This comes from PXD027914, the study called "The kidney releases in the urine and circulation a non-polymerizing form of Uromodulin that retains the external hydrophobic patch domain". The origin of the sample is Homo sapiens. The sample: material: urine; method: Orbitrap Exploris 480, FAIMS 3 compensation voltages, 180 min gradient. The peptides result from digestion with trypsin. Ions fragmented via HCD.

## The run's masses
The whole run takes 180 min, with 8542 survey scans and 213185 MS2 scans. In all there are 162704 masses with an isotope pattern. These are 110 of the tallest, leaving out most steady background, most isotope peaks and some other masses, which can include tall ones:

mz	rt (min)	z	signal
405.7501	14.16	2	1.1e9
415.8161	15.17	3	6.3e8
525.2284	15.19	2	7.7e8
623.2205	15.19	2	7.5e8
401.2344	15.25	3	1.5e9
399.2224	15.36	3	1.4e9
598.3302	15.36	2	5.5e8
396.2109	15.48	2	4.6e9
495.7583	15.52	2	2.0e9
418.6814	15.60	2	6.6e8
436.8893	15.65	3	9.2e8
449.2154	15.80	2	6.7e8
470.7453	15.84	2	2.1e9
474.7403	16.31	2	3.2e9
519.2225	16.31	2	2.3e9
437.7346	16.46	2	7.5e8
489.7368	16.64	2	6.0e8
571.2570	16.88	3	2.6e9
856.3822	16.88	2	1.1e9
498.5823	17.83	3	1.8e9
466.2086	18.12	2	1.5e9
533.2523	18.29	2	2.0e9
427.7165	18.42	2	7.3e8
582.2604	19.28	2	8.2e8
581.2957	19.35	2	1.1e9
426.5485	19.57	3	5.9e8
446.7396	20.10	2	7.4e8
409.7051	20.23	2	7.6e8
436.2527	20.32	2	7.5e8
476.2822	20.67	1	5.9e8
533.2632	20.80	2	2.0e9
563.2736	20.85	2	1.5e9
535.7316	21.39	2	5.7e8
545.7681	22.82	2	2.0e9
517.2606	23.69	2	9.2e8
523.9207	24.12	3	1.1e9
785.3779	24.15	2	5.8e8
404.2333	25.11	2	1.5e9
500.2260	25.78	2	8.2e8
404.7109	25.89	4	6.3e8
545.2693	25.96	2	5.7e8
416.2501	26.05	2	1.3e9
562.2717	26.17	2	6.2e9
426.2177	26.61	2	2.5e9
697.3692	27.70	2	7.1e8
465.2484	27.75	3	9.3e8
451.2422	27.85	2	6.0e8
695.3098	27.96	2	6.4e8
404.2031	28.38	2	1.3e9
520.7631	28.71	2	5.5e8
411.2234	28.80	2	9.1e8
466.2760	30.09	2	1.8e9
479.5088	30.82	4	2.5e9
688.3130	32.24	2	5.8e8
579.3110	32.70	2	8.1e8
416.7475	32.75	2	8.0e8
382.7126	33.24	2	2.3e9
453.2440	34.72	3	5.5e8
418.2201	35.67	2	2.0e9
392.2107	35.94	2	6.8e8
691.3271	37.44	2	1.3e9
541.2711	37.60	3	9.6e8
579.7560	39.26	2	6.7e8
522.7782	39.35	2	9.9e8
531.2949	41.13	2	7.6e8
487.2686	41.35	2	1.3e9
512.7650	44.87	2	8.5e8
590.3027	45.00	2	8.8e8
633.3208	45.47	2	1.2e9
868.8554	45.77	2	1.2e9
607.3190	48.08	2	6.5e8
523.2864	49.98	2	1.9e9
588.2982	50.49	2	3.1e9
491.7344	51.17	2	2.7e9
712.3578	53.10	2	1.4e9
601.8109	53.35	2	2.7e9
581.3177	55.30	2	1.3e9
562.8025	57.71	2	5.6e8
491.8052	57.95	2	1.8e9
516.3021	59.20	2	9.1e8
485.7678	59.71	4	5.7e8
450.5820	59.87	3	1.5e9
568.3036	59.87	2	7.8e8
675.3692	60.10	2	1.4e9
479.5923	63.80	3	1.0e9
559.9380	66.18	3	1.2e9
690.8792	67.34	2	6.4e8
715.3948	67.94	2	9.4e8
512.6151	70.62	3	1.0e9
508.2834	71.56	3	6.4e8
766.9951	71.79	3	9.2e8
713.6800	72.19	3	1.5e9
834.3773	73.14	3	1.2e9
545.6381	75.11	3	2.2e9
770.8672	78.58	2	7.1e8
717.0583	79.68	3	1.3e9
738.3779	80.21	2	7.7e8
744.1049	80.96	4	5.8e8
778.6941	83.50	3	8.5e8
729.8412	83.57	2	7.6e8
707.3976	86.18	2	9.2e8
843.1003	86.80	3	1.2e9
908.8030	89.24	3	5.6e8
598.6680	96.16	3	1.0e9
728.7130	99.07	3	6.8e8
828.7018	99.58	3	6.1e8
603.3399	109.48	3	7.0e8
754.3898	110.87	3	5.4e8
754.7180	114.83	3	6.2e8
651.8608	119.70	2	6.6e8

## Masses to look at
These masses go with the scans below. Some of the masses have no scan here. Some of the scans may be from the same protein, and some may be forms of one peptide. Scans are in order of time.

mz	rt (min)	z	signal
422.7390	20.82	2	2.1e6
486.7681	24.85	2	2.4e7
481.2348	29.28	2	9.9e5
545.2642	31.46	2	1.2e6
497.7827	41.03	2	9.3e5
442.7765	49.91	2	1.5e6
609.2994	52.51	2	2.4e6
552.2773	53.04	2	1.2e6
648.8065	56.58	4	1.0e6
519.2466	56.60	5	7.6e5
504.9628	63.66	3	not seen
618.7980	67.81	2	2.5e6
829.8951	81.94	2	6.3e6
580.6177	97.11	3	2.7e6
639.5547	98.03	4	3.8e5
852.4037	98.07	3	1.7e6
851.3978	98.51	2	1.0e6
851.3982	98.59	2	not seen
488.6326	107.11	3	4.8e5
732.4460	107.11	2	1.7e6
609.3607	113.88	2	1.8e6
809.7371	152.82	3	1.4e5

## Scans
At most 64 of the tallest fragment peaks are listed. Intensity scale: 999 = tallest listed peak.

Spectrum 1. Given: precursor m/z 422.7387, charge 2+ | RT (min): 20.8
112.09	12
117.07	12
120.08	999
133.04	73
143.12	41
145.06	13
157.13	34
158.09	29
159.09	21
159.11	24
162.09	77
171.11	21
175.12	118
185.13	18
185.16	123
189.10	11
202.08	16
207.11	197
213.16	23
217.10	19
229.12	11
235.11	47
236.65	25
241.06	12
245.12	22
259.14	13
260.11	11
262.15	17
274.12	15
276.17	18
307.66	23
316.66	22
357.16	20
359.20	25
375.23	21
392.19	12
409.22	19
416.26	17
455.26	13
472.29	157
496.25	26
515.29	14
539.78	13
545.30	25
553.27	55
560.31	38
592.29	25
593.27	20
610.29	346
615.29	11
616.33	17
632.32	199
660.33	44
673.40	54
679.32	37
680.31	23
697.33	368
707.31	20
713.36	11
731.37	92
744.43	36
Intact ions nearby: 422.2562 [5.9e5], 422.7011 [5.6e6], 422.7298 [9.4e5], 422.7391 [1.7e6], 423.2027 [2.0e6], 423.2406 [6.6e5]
Assignment: LVC[Carbamidomethyl]PVTR
Reliability: confident, 99%
Other possibilities: none in contention
Peak annotations: 632.32 (y5); 472.29 (y4); 185.16 (a2); 175.12 (y1); 133.04 (imm. C(cam)); 158.09 (y1-NH3); 236.65 (y4^2); 307.66 (y5-H2O^2); 213.16 (b2); 316.66 (y5^2); 375.23 (y3); 357.16 (int VC[Carbamidomethyl]P); 276.17 (y2); 455.26 (y4-NH3); 259.14 (y2-NH3); 112.09 (imm. R-NH3); 615.29 (y5-NH3)

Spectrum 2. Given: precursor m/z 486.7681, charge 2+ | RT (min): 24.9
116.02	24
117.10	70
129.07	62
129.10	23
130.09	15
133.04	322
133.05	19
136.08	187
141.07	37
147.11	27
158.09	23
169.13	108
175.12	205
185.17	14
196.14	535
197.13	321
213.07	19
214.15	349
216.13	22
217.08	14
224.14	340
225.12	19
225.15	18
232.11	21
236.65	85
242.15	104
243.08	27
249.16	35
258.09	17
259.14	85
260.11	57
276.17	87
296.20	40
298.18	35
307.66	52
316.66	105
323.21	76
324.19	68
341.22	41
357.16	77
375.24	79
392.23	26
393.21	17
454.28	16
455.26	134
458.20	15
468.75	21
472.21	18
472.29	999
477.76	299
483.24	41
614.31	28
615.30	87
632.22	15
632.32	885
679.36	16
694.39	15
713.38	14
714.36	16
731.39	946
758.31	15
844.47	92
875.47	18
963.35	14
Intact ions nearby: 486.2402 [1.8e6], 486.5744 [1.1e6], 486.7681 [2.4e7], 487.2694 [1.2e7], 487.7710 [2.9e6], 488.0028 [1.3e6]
Relative to scan 1, this peptide measures about 128.06 Da heavier. Shared peaks include scan 1's y1, y2, y3, y4, y4^2, y5 and y5^2. Shifted by that mass: that scan's b2 to 341.22 (b3 here).
Assignment: QLVC[Carbamidomethyl]PVTR
Reliability: confident, 99%
Other possibilities: none in contention
Peak annotations: 472.29 (y4); 731.39 (y6); 632.32 (y5); 214.15 (a2); 224.14 (b2-H2O); 133.04 (imm. C(cam)); 197.13 (int PV); 477.76 (prec-H2O^2); 175.12 (y1); 455.26 (y4-NH3); 169.13 (int PV-CO); 316.66 (y5^2); 242.15 (b2); 844.47 (y7); 276.17 (y2); 615.30 (y5-NH3); 236.65 (y4^2); 259.14 (y2-NH3); 375.24 (y3); 357.16 (int VC[Carbamidomethyl]P); 323.21 (b3-H2O); 324.19 (b3-NH3); 260.11 (int VC[Carbamidomethyl]); 307.66 (y5-H2O^2); 483.24 (b4-H2O); 341.22 (b3); 298.18 (int PVT); 614.31 (y5-H2O); 158.09 (y1-NH3); 232.11 (int VC[Carbamidomethyl]-CO); 225.12 (b2-NH3); 258.09 (int C[Carbamidomethyl]P); 714.36 (y6-NH3); 454.28 (y4-H2O); 679.36 (b6-H2O); 458.20 (int C[Carbamidomethyl]PVT); 713.38 (y6-H2O)

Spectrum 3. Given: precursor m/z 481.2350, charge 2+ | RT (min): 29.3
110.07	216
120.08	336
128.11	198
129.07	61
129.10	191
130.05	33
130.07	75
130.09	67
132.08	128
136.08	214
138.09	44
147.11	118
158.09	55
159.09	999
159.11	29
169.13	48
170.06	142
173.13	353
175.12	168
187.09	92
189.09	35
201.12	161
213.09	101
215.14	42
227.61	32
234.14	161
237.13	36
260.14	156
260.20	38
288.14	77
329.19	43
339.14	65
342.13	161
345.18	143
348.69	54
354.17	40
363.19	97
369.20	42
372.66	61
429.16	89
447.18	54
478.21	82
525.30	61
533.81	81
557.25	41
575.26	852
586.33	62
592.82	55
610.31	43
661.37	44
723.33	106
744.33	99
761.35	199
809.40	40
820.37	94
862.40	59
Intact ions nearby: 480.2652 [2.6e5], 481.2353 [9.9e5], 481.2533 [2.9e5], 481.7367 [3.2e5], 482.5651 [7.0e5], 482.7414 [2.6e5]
Assignment: VTWPDESK
Reliability: confident, 99%
Other possibilities: none in contention
Peak annotations: 159.09 (imm. W); 575.26 (y5); 173.13 (a2); 761.35 (y6); 129.10 (y1-H2O); 234.14 (y2); 342.13 (int PDE); 201.12 (b2); 345.18 (y3-H2O); 147.11 (y1); 213.09 (int PD); 744.33 (y6-NH3); 363.19 (y3); 429.16 (int PDES); 478.21 (y4); 288.14 (y5^2); 130.09 (y1-NH3); 372.66 (y6-NH3^2); 862.40 (y7); 369.20 (b3-H2O); 557.25 (y5-H2O)

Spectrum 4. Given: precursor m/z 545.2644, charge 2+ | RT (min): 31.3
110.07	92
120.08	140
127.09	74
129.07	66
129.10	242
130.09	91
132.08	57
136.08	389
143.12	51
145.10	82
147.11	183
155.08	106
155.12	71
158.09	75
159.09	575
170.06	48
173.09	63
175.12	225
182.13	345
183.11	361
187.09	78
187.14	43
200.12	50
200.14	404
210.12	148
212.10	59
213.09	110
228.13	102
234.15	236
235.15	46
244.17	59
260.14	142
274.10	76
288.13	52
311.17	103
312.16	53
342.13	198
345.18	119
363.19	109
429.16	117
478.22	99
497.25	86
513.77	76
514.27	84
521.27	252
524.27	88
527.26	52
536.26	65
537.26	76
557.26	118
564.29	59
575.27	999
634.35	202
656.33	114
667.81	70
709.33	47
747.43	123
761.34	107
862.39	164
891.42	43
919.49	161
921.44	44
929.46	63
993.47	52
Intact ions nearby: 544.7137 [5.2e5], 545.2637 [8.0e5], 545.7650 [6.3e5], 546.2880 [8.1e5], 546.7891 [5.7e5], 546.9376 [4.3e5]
Compared with scan 3, the neutral mass is about 128.06 Da heavier. Shared peaks include scan 3's y1, y2, y3, y4, y5, y5^2, y6 and y7.
Assignment: QVTWPDESK
Reliability: confident, 99%
Other possibilities: none in contention
Peak annotations: 575.27 (y5); 159.09 (imm. W); 200.14 (a2); 129.10 (y1-H2O); 234.15 (y2); 342.13 (int PDE); 147.11 (y1); 862.39 (y7); 210.12 (b2-H2O); 345.18 (y3-H2O); 557.26 (y5-H2O); 429.16 (int PDES); 213.09 (int PD); 363.19 (y3); 761.34 (y6); 311.17 (b3-H2O); 228.13 (b2); 478.22 (y4); 130.09 (y1-NH3); 497.25 (b4-H2O); 536.26 (prec-H2O^2); 312.16 (b3-NH3); 288.13 (y5^2); 709.33 (b6-H2O)

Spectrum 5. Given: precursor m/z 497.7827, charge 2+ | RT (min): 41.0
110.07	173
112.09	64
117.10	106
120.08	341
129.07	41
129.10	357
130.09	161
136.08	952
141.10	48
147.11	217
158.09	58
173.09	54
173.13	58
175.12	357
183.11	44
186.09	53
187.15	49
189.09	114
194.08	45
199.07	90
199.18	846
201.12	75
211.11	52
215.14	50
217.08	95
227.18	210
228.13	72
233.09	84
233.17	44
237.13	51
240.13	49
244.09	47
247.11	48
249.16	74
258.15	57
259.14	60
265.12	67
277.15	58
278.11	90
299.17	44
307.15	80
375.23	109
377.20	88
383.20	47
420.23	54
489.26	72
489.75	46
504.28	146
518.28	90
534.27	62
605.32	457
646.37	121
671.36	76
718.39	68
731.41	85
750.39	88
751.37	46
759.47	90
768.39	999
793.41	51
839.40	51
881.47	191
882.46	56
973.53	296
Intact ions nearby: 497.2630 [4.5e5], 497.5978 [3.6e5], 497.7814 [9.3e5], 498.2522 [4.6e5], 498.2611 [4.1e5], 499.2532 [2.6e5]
Assignment: LLYTEVTR
Reliability: confident, 99%
Other possibilities: none in contention
Peak annotations: 768.39 (y6); 136.08 (imm. Y); 199.18 (a2); 605.32 (y5); 175.12 (y1); 227.18 (b2); 881.47 (y7); 504.28 (y4); 375.23 (y3); 750.39 (y6-H2O); 201.12 (int VT); 249.16 (int LY-CO); 265.12 (int YT); 112.09 (imm. R-NH3); 259.14 (y2-NH3); 158.09 (y1-NH3); 277.15 (int LY); 173.13 (int VT-CO); 237.13 (int YT-CO); 247.11 (int YT-H2O); 183.11 (int VT-H2O)

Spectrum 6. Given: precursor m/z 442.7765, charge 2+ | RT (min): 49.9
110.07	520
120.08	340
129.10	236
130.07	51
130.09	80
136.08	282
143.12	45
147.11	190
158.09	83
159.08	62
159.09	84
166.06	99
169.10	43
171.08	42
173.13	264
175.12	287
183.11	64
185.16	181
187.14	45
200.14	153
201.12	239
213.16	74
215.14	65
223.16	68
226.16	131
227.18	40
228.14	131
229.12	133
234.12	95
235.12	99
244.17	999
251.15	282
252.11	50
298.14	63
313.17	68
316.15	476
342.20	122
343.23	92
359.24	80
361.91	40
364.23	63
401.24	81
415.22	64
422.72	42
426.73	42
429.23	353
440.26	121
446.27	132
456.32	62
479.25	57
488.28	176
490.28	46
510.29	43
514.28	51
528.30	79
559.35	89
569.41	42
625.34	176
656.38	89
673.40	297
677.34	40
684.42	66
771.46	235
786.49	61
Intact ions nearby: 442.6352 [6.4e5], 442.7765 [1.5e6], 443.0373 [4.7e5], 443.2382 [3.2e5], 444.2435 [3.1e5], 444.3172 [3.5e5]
Assignment: ISDLLVPK
Reliability: confident, 99%
Other possibilities: none in contention
Peak annotations: 244.17 (y2); 316.15 (b3); 429.23 (b4); 173.13 (a2); 201.12 (b2); 129.10 (y1-H2O); 771.46 (y7); 147.11 (y1); 226.16 (y2-H2O); 342.20 (int DLL); 343.23 (y3); 401.24 (a4); 130.09 (y1-NH3); 684.42 (y6); 183.11 (b2-H2O); 298.14 (b3-H2O); 456.32 (y4); 569.41 (y5)

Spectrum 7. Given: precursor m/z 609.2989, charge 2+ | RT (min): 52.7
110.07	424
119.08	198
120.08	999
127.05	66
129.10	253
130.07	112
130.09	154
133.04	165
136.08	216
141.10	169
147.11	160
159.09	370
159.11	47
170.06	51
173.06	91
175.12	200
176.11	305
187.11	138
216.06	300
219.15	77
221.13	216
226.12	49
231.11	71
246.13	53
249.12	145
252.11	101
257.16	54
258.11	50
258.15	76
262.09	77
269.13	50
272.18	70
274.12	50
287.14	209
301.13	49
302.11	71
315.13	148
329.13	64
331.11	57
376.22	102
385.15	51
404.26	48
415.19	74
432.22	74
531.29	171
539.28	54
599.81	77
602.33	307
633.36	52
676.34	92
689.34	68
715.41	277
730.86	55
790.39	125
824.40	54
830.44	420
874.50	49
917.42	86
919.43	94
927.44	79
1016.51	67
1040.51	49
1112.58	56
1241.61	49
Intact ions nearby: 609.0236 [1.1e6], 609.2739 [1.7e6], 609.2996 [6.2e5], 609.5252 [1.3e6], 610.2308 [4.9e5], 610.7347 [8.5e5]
Assignment: GGSWDLAVQER
Reliability: confident, 99%
Other possibilities: none in contention
Peak annotations: 830.44 (y7); 159.09 (imm. W); 602.33 (y5); 715.41 (y6); 287.14 (y2-NH3); 175.12 (y1); 531.29 (y4); 432.22 (y3); 415.19 (y3-NH3); 1016.51 (y8)

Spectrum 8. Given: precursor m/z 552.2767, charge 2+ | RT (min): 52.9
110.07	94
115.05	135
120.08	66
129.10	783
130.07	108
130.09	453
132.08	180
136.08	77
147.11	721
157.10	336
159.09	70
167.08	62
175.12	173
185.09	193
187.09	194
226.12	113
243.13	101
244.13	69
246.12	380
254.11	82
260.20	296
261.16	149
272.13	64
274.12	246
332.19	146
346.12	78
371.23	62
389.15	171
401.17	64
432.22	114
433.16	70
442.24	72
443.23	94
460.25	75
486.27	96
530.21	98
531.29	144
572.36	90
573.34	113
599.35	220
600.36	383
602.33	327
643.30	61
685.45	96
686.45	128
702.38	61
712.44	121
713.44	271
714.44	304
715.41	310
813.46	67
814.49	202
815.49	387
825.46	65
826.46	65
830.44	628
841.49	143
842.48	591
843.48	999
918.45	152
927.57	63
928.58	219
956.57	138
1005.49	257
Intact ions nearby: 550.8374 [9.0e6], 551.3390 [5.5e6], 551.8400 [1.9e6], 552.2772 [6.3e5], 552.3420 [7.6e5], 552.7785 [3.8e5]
Relative to scan 7, this peptide measures about 114.04 Da lighter. Recurring here: that scan's y1, y3, y4, y5, y6 and y7.
Assignment: SWDLAVQER
Reliability: confident, 99%
Other possibilities: none in contention
Peak annotations: 830.44 (y7); 246.12 (a2); 602.33 (y5); 715.41 (y6); 274.12 (b2); 175.12 (y1); 389.15 (b3); 531.29 (y4); 432.22 (y3); 159.09 (imm. W)

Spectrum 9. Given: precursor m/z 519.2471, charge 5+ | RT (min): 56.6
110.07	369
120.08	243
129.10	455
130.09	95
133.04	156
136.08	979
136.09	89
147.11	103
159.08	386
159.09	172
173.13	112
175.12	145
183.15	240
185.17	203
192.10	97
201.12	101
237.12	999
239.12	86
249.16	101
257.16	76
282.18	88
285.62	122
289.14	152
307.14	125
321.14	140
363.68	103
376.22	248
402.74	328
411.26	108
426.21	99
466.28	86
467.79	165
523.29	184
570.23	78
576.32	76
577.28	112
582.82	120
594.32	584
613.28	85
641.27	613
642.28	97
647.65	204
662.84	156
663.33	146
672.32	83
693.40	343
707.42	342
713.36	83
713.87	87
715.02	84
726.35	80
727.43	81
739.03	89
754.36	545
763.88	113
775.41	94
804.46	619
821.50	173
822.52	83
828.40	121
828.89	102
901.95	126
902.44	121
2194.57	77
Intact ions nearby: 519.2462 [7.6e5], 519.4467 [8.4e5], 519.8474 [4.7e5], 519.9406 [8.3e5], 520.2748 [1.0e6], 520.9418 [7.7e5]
Assignment: TYDATTHFETTC[Carbamidomethyl]DDIKNIYKR
Reliability: confident, 99%
Other possibilities: none in contention
Peak annotations: 237.12 (a2); 136.08 (imm. Y); 804.46 (y6-NH3); 110.07 (imm. H); 693.40 (y5); 402.74 (y6-NH3^2); 120.08 (imm. F); 821.50 (y6); 467.79 (y7^2); 133.04 (imm. C(cam)); 662.84 (y10^2); 175.12 (y1); 901.95 (y14^2); 828.40 (y13^2); 582.82 (y9^2); 763.88 (y12^2); 411.26 (y6^2); 713.87 (y11^2 13C); 239.12 (int TH); 466.28 (y3); 713.36 (y11^2)

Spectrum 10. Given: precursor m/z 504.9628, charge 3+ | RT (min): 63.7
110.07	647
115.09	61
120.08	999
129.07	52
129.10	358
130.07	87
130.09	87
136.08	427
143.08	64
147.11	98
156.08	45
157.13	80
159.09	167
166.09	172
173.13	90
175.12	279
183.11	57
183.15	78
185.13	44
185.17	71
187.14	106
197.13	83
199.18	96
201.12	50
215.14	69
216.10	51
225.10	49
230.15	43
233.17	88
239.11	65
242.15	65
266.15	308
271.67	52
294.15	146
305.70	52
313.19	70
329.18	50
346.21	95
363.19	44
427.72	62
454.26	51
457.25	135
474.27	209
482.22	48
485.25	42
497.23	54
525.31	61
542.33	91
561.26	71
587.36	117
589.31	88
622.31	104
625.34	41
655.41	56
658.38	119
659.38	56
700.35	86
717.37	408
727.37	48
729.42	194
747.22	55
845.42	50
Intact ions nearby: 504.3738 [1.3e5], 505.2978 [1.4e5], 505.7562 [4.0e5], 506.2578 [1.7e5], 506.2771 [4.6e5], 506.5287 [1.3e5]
Assignment: TKLAQLEAALQQAK
Reliability: confident, 99%
Other possibilities: none in contention
Peak annotations: 129.10 (y1-H2O); 474.27 (y4); 729.42 (y7); 457.25 (y4-NH3); 658.38 (y6); 587.36 (y5); 147.11 (y1); 346.21 (y3); 542.33 (b5); 130.09 (y1-NH3); 525.31 (b5-NH3); 655.41 (b6); 271.67 (b5^2); 201.12 (y2-NH3); 329.18 (y3-NH3); 230.15 (b2)

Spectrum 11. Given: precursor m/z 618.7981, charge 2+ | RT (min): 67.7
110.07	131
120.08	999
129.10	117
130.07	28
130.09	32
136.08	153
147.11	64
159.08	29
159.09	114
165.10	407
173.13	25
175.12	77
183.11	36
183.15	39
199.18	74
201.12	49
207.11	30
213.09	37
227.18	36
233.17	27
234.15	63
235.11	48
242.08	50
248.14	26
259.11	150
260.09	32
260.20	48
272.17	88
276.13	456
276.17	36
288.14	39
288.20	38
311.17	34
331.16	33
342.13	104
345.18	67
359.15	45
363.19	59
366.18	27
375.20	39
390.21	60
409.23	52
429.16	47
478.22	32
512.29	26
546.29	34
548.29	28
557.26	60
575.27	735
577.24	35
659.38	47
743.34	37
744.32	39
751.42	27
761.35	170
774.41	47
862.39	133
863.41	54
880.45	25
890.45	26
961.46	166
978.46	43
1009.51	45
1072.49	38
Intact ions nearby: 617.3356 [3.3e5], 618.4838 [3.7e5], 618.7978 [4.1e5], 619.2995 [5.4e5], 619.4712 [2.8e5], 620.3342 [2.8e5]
Against scan 4, the neutral mass is about 147.07 Da heavier. Recurring here: that scan's y1, y2, y3, y4, y5, y5^2, y6 and y7. Shifted by that mass: that scan's b2 to 375.20 (b3 here).
Assignment: FQVTWPDESK
Reliability: confident, 99%
Other possibilities: none in contention
Peak annotations: 120.08 (imm. F); 575.27 (y5); 276.13 (b2); 761.35 (y6); 961.46 (y8); 259.11 (b2-NH3); 862.39 (y7); 129.10 (y1-H2O); 159.09 (imm. W); 342.13 (int PDE); 345.18 (y3-H2O); 147.11 (y1); 234.15 (y2); 557.26 (y5-H2O); 363.19 (y3); 201.12 (int VT); 429.16 (int PDES); 288.14 (y5^2); 375.20 (b3); 744.32 (y6-NH3); 743.34 (y6-H2O); 213.09 (int PD); 183.11 (int VT-H2O); 130.09 (y1-NH3); 478.22 (y4); 248.14 (a2); 173.13 (int VT-CO)

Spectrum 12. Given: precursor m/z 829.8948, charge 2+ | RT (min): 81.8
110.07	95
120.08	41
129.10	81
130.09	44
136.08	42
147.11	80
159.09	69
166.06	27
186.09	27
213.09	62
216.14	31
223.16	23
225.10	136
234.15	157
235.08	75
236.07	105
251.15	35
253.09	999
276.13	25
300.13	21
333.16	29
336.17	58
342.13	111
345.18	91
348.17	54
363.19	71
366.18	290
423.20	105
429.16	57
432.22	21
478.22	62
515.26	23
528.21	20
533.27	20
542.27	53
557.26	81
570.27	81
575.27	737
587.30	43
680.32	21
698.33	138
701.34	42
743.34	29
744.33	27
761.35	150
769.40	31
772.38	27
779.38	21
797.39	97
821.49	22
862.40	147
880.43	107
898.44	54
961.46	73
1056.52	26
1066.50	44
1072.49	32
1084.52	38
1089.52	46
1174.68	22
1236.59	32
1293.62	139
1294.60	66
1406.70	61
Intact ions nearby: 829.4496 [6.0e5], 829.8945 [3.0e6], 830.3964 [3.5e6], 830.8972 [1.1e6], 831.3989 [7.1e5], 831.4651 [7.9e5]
Against scan 11, the neutral mass is about 422.19 Da heavier. The peaks in common include scan 11's y1, y2, y3, y4, y5, y6, y7 and y8. Shifted by that mass: scan 11's b2 to 698.33 (b6 here), b3 to 797.39 (b7 here).
Assignment: DHLGFQVTWPDESK
Reliability: confident, 99%
Other possibilities: none in contention
Peak annotations: 253.09 (b2); 575.27 (y5); 366.18 (b3); 234.15 (y2); 761.35 (y6); 862.40 (y7); 1293.62 (y11); 698.33 (b6); 225.10 (a2); 342.13 (int PDE); 880.43 (b8-H2O); 423.20 (b4); 797.39 (b7); 110.07 (imm. H); 345.18 (y3-H2O); 129.10 (y1-H2O); 570.27 (b5); 557.26 (y5-H2O); 147.11 (y1); 235.08 (b2-H2O); 961.46 (y8); 363.19 (y3); 159.09 (imm. W); 213.09 (int PD); 478.22 (y4); 1406.70 (y12); 429.16 (int PDES); 348.17 (b3-H2O); 898.44 (b8); 542.27 (a5); 1089.52 (y9); 130.09 (y1-NH3); 1066.50 (b9-H2O); 120.08 (imm. F); 1084.52 (b9); 251.15 (int HL); 1236.59 (y10); 1072.49 (y9-NH3); 216.14 (y2-H2O); 769.40 (a7); 743.34 (y6-H2O); 333.16 (int GFQ); 772.38 (y13^2); 1056.52 (a9); 276.13 (int FQ); 223.16 (int HL-CO); 515.26 (int QVTW); 779.38 (b7-H2O); 680.32 (b6-H2O); 432.22 (int GFQV); 528.21 (int WPDE)

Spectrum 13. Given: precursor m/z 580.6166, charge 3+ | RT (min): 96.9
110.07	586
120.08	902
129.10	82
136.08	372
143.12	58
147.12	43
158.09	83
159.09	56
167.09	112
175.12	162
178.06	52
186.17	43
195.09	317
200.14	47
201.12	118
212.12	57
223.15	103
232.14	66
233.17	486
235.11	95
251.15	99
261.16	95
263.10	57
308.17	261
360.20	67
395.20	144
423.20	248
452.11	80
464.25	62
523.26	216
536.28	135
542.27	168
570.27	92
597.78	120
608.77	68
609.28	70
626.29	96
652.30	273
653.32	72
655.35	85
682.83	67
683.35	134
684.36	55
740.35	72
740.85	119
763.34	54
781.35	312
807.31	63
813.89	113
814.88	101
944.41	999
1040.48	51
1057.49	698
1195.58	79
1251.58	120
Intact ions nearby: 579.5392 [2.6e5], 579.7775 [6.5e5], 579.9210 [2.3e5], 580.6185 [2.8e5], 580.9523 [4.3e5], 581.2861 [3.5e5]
Assignment: IFDLGHLYEEYQGR
Reliability: confident, 99%
Other possibilities: none in contention
Peak annotations: 944.41 (y7); 120.08 (imm. F); 1057.49 (y8); 110.07 (imm. H); 233.17 (a2); 136.08 (imm. Y); 195.09 (int GH); 781.35 (y6); 652.30 (y5); 308.17 (int LGH); 423.20 (int DLGH); 523.26 (y4); 175.12 (y1); 683.35 (b6); 597.78 (y9^2); 1251.58 (y10); 740.85 (y12^2 13C); 813.89 (y13^2); 167.09 (int GH-CO); 223.15 (int HL-CO); 251.15 (int HL); 626.29 (y10^2); 235.11 (int FD-CO); 261.16 (b2); 158.09 (y1-NH3); 740.35 (y12^2); 609.28 (b10^2); 682.83 (y11^2); 360.20 (y3); 232.14 (y2); 263.10 (int FD); 763.34 (y6-H2O); 1040.48 (y8-NH3)

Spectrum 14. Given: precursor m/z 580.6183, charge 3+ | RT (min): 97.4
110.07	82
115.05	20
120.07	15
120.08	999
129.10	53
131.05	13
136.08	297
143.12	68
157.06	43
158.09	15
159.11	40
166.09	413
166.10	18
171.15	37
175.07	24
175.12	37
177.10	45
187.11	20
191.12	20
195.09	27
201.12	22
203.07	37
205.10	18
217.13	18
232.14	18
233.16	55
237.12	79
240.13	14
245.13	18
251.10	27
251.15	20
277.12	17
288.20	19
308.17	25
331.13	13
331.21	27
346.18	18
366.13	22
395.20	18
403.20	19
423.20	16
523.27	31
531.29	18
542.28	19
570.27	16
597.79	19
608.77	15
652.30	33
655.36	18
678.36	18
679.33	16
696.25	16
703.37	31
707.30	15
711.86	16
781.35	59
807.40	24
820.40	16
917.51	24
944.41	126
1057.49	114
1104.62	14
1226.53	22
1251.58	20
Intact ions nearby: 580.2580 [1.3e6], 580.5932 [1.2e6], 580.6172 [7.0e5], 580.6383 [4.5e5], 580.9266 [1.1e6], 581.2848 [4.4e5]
The same precursor as scan 13. Shared peaks include that scan's y2, y4, y5, y6, y7, y8, y9^2 and y10.
Assignment: IFDLGHLYEEYQGR
Reliability: confident, 98%
Other possibilities: none in contention
Peak annotations: 120.08 (imm. F); 136.08 (imm. Y); 944.41 (y7); 1057.49 (y8); 110.07 (imm. H); 781.35 (y6); 233.16 (a2); 175.12 (y1); 652.30 (y5); 523.27 (y4); 195.09 (int GH); 308.17 (int LGH); 1251.58 (y10); 251.15 (int HL); 597.79 (y9^2); 232.14 (y2); 423.20 (int DLGH); 158.09 (y1-NH3)

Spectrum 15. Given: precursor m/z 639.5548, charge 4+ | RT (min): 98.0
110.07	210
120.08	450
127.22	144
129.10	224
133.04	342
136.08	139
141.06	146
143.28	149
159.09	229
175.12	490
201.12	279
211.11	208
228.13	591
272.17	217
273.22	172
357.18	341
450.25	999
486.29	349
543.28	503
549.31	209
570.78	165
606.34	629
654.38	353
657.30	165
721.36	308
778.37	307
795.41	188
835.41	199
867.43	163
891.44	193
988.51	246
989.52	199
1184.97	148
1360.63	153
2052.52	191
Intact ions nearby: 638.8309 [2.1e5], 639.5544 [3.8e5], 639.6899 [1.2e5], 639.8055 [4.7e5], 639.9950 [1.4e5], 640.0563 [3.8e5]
Assignment: VQEAPIDEHWIIEC[Carbamidomethyl]NDGVFQR
Reliability: probable, 90%
Other possibilities: none in contention
Peak annotations: 450.25 (y3); 606.34 (y5); 228.13 (b2); 175.12 (y1); 120.08 (imm. F); 133.04 (imm. C(cam)); 357.18 (b3); 721.36 (y6); 159.09 (imm. W); 110.07 (imm. H); 549.31 (y4); 211.11 (b2-NH3); 835.41 (y7)

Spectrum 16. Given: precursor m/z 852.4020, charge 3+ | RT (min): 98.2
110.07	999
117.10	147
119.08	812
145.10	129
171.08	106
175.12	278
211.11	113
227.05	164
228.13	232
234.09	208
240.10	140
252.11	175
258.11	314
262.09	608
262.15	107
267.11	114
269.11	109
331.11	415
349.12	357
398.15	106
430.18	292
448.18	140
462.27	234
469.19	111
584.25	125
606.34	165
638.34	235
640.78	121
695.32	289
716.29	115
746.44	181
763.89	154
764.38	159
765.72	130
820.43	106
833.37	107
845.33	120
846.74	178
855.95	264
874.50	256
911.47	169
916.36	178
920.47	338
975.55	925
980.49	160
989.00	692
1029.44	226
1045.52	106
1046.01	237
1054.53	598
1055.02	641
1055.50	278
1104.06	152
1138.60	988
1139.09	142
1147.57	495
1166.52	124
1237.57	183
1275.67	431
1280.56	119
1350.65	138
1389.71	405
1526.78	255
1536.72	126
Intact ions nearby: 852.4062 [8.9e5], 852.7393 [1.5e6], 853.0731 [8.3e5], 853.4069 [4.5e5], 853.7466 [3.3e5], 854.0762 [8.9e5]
The same neutral mass as scan 15, at another charge and at about the same time. The peaks in common include scan 15's b2, y1 and y5.
Assignment: VQEAPIDEHWIIEC[Carbamidomethyl]NDGVFQR
Reliability: probable, 90%
Other possibilities: none in contention
Peak annotations: 110.07 (imm. H); 1055.50 (y17-H2O^2); 175.12 (y1); 228.13 (b2); 1237.57 (y10); 846.74 (prec-NH3^3); 606.34 (y5); 1350.65 (y11); 1536.72 (y12); 211.11 (b2-NH3)

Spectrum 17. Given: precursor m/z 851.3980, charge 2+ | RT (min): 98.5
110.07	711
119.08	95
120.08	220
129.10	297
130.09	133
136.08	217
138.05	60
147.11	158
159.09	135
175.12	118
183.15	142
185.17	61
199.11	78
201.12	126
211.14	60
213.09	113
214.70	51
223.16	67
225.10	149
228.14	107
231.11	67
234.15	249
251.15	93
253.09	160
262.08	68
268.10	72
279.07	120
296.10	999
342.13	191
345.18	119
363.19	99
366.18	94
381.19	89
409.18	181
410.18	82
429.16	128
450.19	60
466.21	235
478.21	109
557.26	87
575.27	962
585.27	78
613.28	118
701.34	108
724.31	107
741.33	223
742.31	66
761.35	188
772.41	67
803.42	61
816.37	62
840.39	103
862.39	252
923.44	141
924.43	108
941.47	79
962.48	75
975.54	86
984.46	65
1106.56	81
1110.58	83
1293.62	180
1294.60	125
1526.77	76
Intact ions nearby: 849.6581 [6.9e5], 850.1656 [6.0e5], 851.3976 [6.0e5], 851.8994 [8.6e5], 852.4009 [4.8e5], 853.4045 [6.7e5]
Relative to scan 12, this peptide measures about 43.01 Da heavier. Shared peaks include that scan's y1, y2, y3, y4, y5, y6, y7 and y11. Moved by the same mass: that scan's b2 to 296.10, b3 to 409.18, b4 to 466.21, b5 to 613.28, b6 to 741.33.
Assignment: [Carbamyl]-DHLGFQVTWPDESK
Reliability: probable, 85%
Other possibilities: none in contention
Peak annotations: 296.10 (b2); 575.27 (y5); 110.07 (imm. H); 129.10 (y1-H2O); 862.39 (y7); 234.15 (y2); 466.21 (b4); 741.33 (b6); 120.08 (imm. F); 342.13 (int PDE); 761.35 (y6); 409.18 (b3); 1293.62 (y11); 147.11 (y1); 923.44 (b8-H2O); 159.09 (imm. W); 130.09 (y1-NH3); 429.16 (int PDES); 201.12 (int VT); 345.18 (y3-H2O); 613.28 (b5); 213.09 (int PD); 478.21 (y4); 924.43 (b8-NH3); 228.14 (int QV); 363.19 (y3); 251.15 (int HL); 381.19 (a3); 557.26 (y5-H2O); 268.10 (a2); 223.16 (int HL-CO)

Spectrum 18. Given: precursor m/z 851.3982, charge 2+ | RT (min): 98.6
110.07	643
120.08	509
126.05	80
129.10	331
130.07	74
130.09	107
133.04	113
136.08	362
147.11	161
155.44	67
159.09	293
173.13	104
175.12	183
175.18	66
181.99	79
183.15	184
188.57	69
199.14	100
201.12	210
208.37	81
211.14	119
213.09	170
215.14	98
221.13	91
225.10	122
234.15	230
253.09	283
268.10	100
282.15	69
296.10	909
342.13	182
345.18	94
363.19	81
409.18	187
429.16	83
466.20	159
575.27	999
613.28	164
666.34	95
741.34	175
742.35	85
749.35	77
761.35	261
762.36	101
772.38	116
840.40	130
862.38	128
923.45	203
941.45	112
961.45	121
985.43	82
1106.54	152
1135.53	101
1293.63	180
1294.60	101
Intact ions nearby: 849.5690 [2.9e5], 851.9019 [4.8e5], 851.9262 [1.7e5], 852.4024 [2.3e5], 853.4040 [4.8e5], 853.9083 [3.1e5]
The same precursor as scan 17 and at about the same time. Shared peaks include scan 17's b6, y1, y2, y3, y5, y6, y7 and y11.
Assignment: [Carbamyl]-DHLGFQVTWPDESK
Reliability: probable, 90%
Other possibilities: none in contention
Peak annotations: 575.27 (y5); 296.10 (b2); 110.07 (imm. H); 120.08 (imm. F); 129.10 (y1-H2O); 159.09 (imm. W); 761.35 (y6); 234.15 (y2); 201.12 (int VT); 923.45 (b8-H2O); 409.18 (b3); 342.13 (int PDE); 1293.63 (y11); 741.34 (b6); 213.09 (int PD); 613.28 (b5); 147.11 (y1); 466.20 (b4); 840.40 (b7); 862.38 (y7); 961.45 (y8); 772.38 (y13^2); 941.45 (b8); 130.09 (y1-NH3); 173.13 (int VT-CO); 268.10 (a2); 345.18 (y3-H2O); 363.19 (y3)

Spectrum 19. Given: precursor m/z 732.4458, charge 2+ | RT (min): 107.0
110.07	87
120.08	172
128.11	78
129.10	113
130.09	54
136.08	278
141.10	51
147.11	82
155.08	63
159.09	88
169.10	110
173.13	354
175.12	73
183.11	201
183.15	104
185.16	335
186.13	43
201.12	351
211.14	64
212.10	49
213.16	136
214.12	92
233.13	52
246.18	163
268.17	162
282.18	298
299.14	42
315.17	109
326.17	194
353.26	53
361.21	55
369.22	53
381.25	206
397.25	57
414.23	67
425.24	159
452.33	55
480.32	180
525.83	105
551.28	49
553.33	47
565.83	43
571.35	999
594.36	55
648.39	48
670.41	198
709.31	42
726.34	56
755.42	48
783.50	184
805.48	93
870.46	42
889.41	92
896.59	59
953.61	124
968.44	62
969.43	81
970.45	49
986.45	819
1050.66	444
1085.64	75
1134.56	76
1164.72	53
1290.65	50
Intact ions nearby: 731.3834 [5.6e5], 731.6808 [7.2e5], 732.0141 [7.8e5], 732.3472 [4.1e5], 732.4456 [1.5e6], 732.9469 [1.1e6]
Assignment: VTVNPGLLVPLDVK
Reliability: confident, 99%
Other possibilities: none in contention
Peak annotations: 571.35 (y5); 1050.66 (y10); 173.13 (a2); 201.12 (b2); 185.16 (int LV-CO); 282.18 (b3-H2O); 381.25 (int PGLL); 183.11 (b2-H2O); 670.41 (y6); 326.17 (int PLD); 783.50 (y7); 480.32 (int PGLLV); 246.18 (y2); 268.17 (int PGL); 425.24 (int VPLD); 213.16 (int LV); 953.61 (y9); 129.10 (y1-H2O); 315.17 (int TVN); 525.83 (y10^2); 183.15 (int PL-CO); 214.12 (int VN); 147.11 (y1); 414.23 (b4); 211.14 (int PL); 155.08 (int PG); 896.59 (y8); 361.21 (y3); 130.09 (y1-NH3); 1164.72 (y11); 212.10 (int NP); 551.28 (b6-NH3); 553.33 (y5-H2O); 186.13 (int VN-CO)

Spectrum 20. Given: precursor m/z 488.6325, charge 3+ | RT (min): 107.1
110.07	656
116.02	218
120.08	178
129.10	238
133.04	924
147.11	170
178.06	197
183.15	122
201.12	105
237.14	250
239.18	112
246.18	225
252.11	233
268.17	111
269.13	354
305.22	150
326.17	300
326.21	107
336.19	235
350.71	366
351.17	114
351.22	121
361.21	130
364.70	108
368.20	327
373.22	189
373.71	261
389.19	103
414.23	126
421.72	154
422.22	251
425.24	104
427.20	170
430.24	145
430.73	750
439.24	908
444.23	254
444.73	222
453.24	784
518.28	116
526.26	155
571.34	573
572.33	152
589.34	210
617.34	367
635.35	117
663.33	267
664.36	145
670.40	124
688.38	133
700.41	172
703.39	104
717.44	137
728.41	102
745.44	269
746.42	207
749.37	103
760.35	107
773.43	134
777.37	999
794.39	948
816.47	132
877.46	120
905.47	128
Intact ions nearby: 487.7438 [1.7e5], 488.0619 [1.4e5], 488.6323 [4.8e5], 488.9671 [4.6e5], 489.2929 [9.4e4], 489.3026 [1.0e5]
The same neutral mass as scan 19, at another charge and at about the same time. Shared peaks include scan 19's b2, b4, y1, y2, y3 and y5.
Assignment: VTVNPGLLVPLDVK
Reliability: probable, 90%
Other possibilities: none in contention
Peak annotations: 571.34 (y5); 129.10 (y1-H2O); 246.18 (y2); 147.11 (y1); 664.36 (b7-NH3); 361.21 (y3); 414.23 (b4); 201.12 (b2)

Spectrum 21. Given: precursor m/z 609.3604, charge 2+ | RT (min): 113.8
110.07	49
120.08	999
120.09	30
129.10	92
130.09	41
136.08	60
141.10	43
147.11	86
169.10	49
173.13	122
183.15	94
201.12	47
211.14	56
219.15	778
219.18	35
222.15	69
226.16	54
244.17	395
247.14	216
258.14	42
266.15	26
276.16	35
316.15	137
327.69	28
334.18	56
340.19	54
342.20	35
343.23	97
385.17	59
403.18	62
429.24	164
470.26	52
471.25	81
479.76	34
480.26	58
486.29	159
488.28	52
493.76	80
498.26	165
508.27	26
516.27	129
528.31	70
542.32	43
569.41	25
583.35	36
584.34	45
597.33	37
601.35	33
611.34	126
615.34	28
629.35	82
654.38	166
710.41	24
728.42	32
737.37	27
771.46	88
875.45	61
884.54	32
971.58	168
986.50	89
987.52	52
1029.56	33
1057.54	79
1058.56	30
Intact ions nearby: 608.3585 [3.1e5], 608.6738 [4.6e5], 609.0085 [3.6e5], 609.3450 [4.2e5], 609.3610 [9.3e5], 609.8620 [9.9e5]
Against scan 6, this peptide measures about 333.17 Da heavier. Recurring here: scan 6's y1, y2, y3 and y7.
Assignment: FVSISDLLVPK
Reliability: confident, 99%
Other possibilities: none in contention
Peak annotations: 120.08 (imm. F); 219.15 (a2); 244.17 (y2); 247.14 (b2); 971.58 (y9); 429.24 (int ISDL); 486.29 (y9^2); 173.13 (int SI-CO); 343.23 (y3); 129.10 (y1-H2O); 771.46 (y7); 147.11 (y1); 403.18 (int SISD); 334.18 (b3); 226.16 (y2-H2O); 201.12 (int SI); 130.09 (y1-NH3); 342.20 (int DLL); 884.54 (y8)

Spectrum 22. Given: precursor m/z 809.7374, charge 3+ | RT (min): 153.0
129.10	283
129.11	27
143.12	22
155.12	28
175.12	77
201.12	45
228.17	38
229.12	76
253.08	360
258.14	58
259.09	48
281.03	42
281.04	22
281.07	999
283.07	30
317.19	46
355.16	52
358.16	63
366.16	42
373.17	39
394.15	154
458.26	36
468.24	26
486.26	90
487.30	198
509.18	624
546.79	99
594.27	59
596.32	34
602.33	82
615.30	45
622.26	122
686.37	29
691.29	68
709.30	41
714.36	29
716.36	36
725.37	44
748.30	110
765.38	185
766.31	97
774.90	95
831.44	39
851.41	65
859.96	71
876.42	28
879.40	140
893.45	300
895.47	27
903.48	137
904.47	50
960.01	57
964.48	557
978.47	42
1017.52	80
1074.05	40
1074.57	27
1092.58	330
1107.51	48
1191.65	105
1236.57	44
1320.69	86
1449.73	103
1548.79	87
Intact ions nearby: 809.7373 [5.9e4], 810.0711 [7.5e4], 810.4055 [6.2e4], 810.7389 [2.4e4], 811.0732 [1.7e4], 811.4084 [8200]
Assignment: C[Pyro-carbamidomethyl]HIDLSGIVEEVKAQYDAVAAR
Reliability: likely, 75%
Other possibilities: none in contention
Peak annotations: 281.07 (b2); 509.18 (b4); 964.48 (y9); 253.08 (a2); 1092.58 (y10); 893.45 (y8); 487.30 (y5); 765.38 (y7); 394.15 (b3); 879.40 (b8); 903.48 (y17^2); 622.26 (b5); 748.30 (b7-H2O); 1191.65 (y11); 1449.73 (y13); 546.79 (y10^2); 766.31 (b7); 774.90 (y14^2); 486.26 (int EEVK); 1548.79 (y14); 1320.69 (y12); 602.33 (y6); 1017.52 (y19^2); 175.12 (y1); 229.12 (int ID); 859.96 (y16^2); 691.29 (b6-H2O); 851.41 (a8); 358.16 (int VEE); 594.27 (a5); 258.14 (int LSG); 960.01 (y18^2); 259.09 (int EE); 1107.51 (b10); 317.19 (y3); 201.12 (int LS); 1236.57 (b11); 725.37 (y13^2); 366.16 (a3); 978.47 (b9); 709.30 (b6); 373.17 (int DLSG); 831.44 (y15^2); 228.17 (int VK); 716.36 (y13-H2O^2); 596.32 (y11^2); 876.42 (y8-NH3); 129.11 (imm. R); 1074.57 (y10-H2O)

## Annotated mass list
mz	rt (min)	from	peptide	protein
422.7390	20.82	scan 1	LVC[Carbamidomethyl]PVTR	CPN2
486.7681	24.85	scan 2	QLVC[Carbamidomethyl]PVTR	CPN2
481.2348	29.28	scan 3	VTWPDESK	CPN2
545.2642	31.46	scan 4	QVTWPDESK	CPN2
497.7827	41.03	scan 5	LLYTEVTR	GDI2 (or a close relative)
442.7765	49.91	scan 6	ISDLLVPK	GDI2
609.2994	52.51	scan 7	GGSWDLAVQER	CPN2
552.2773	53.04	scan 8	SWDLAVQER	CPN2
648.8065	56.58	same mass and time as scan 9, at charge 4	TYDATTHFETTC[Carbamidomethyl]DDIKNIYKR	GDI2
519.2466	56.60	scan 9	TYDATTHFETTC[Carbamidomethyl]DDIKNIYKR	GDI2
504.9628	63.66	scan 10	TKLAQLEAALQQAK	KRT80 (or a close relative), a contaminant
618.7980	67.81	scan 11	FQVTWPDESK	CPN2
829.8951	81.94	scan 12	DHLGFQVTWPDESK	CPN2
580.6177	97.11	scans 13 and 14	IFDLGHLYEEYQGR	KRT80 (or a close relative), a contaminant
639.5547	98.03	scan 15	VQEAPIDEHWIIEC[Carbamidomethyl]NDGVFQR	GAMT
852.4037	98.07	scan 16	VQEAPIDEHWIIEC[Carbamidomethyl]NDGVFQR	GAMT
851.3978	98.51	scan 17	[Carbamyl]-DHLGFQVTWPDESK	CPN2
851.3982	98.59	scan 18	[Carbamyl]-DHLGFQVTWPDESK	CPN2
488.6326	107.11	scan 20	VTVNPGLLVPLDVK	KRT80 (or a close relative), a contaminant
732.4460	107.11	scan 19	VTVNPGLLVPLDVK	KRT80 (or a close relative), a contaminant
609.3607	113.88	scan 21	FVSISDLLVPK	GDI2
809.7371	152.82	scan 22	C[Pyro-carbamidomethyl]HIDLSGIVEEVKAQYDAVAAR (uncertain)	KRT80 (or a close relative), a contaminant, if the peptide is right

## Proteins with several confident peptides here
- Scans 1, 2, 3, 4, 7, 8, 11, 12, 17 and 18: 8 peptides of Carboxypeptidase N subunit 2 (CPN2, P22792). These scans cover residues 442-463 and 465-475 of its 545 residues.
- Scans 5, 6, 9 and 21: 4 peptides of Rab GDP dissociation inhibitor beta (GDI2, P50395). These scans cover residues 91-98, 380-390 and 403-423 of its 445 residues. 1 of the peptides could also come from a close relative.
- Scans 10, 13, 14, 19 and 20: 3 peptides of Keratin, type II cytoskeletal 80 (KRT80, Q6KB66), a common contaminant. These scans cover residues 58-71, 125-138 and 343-356 of its 452 residues. Scan 22 may belong here too.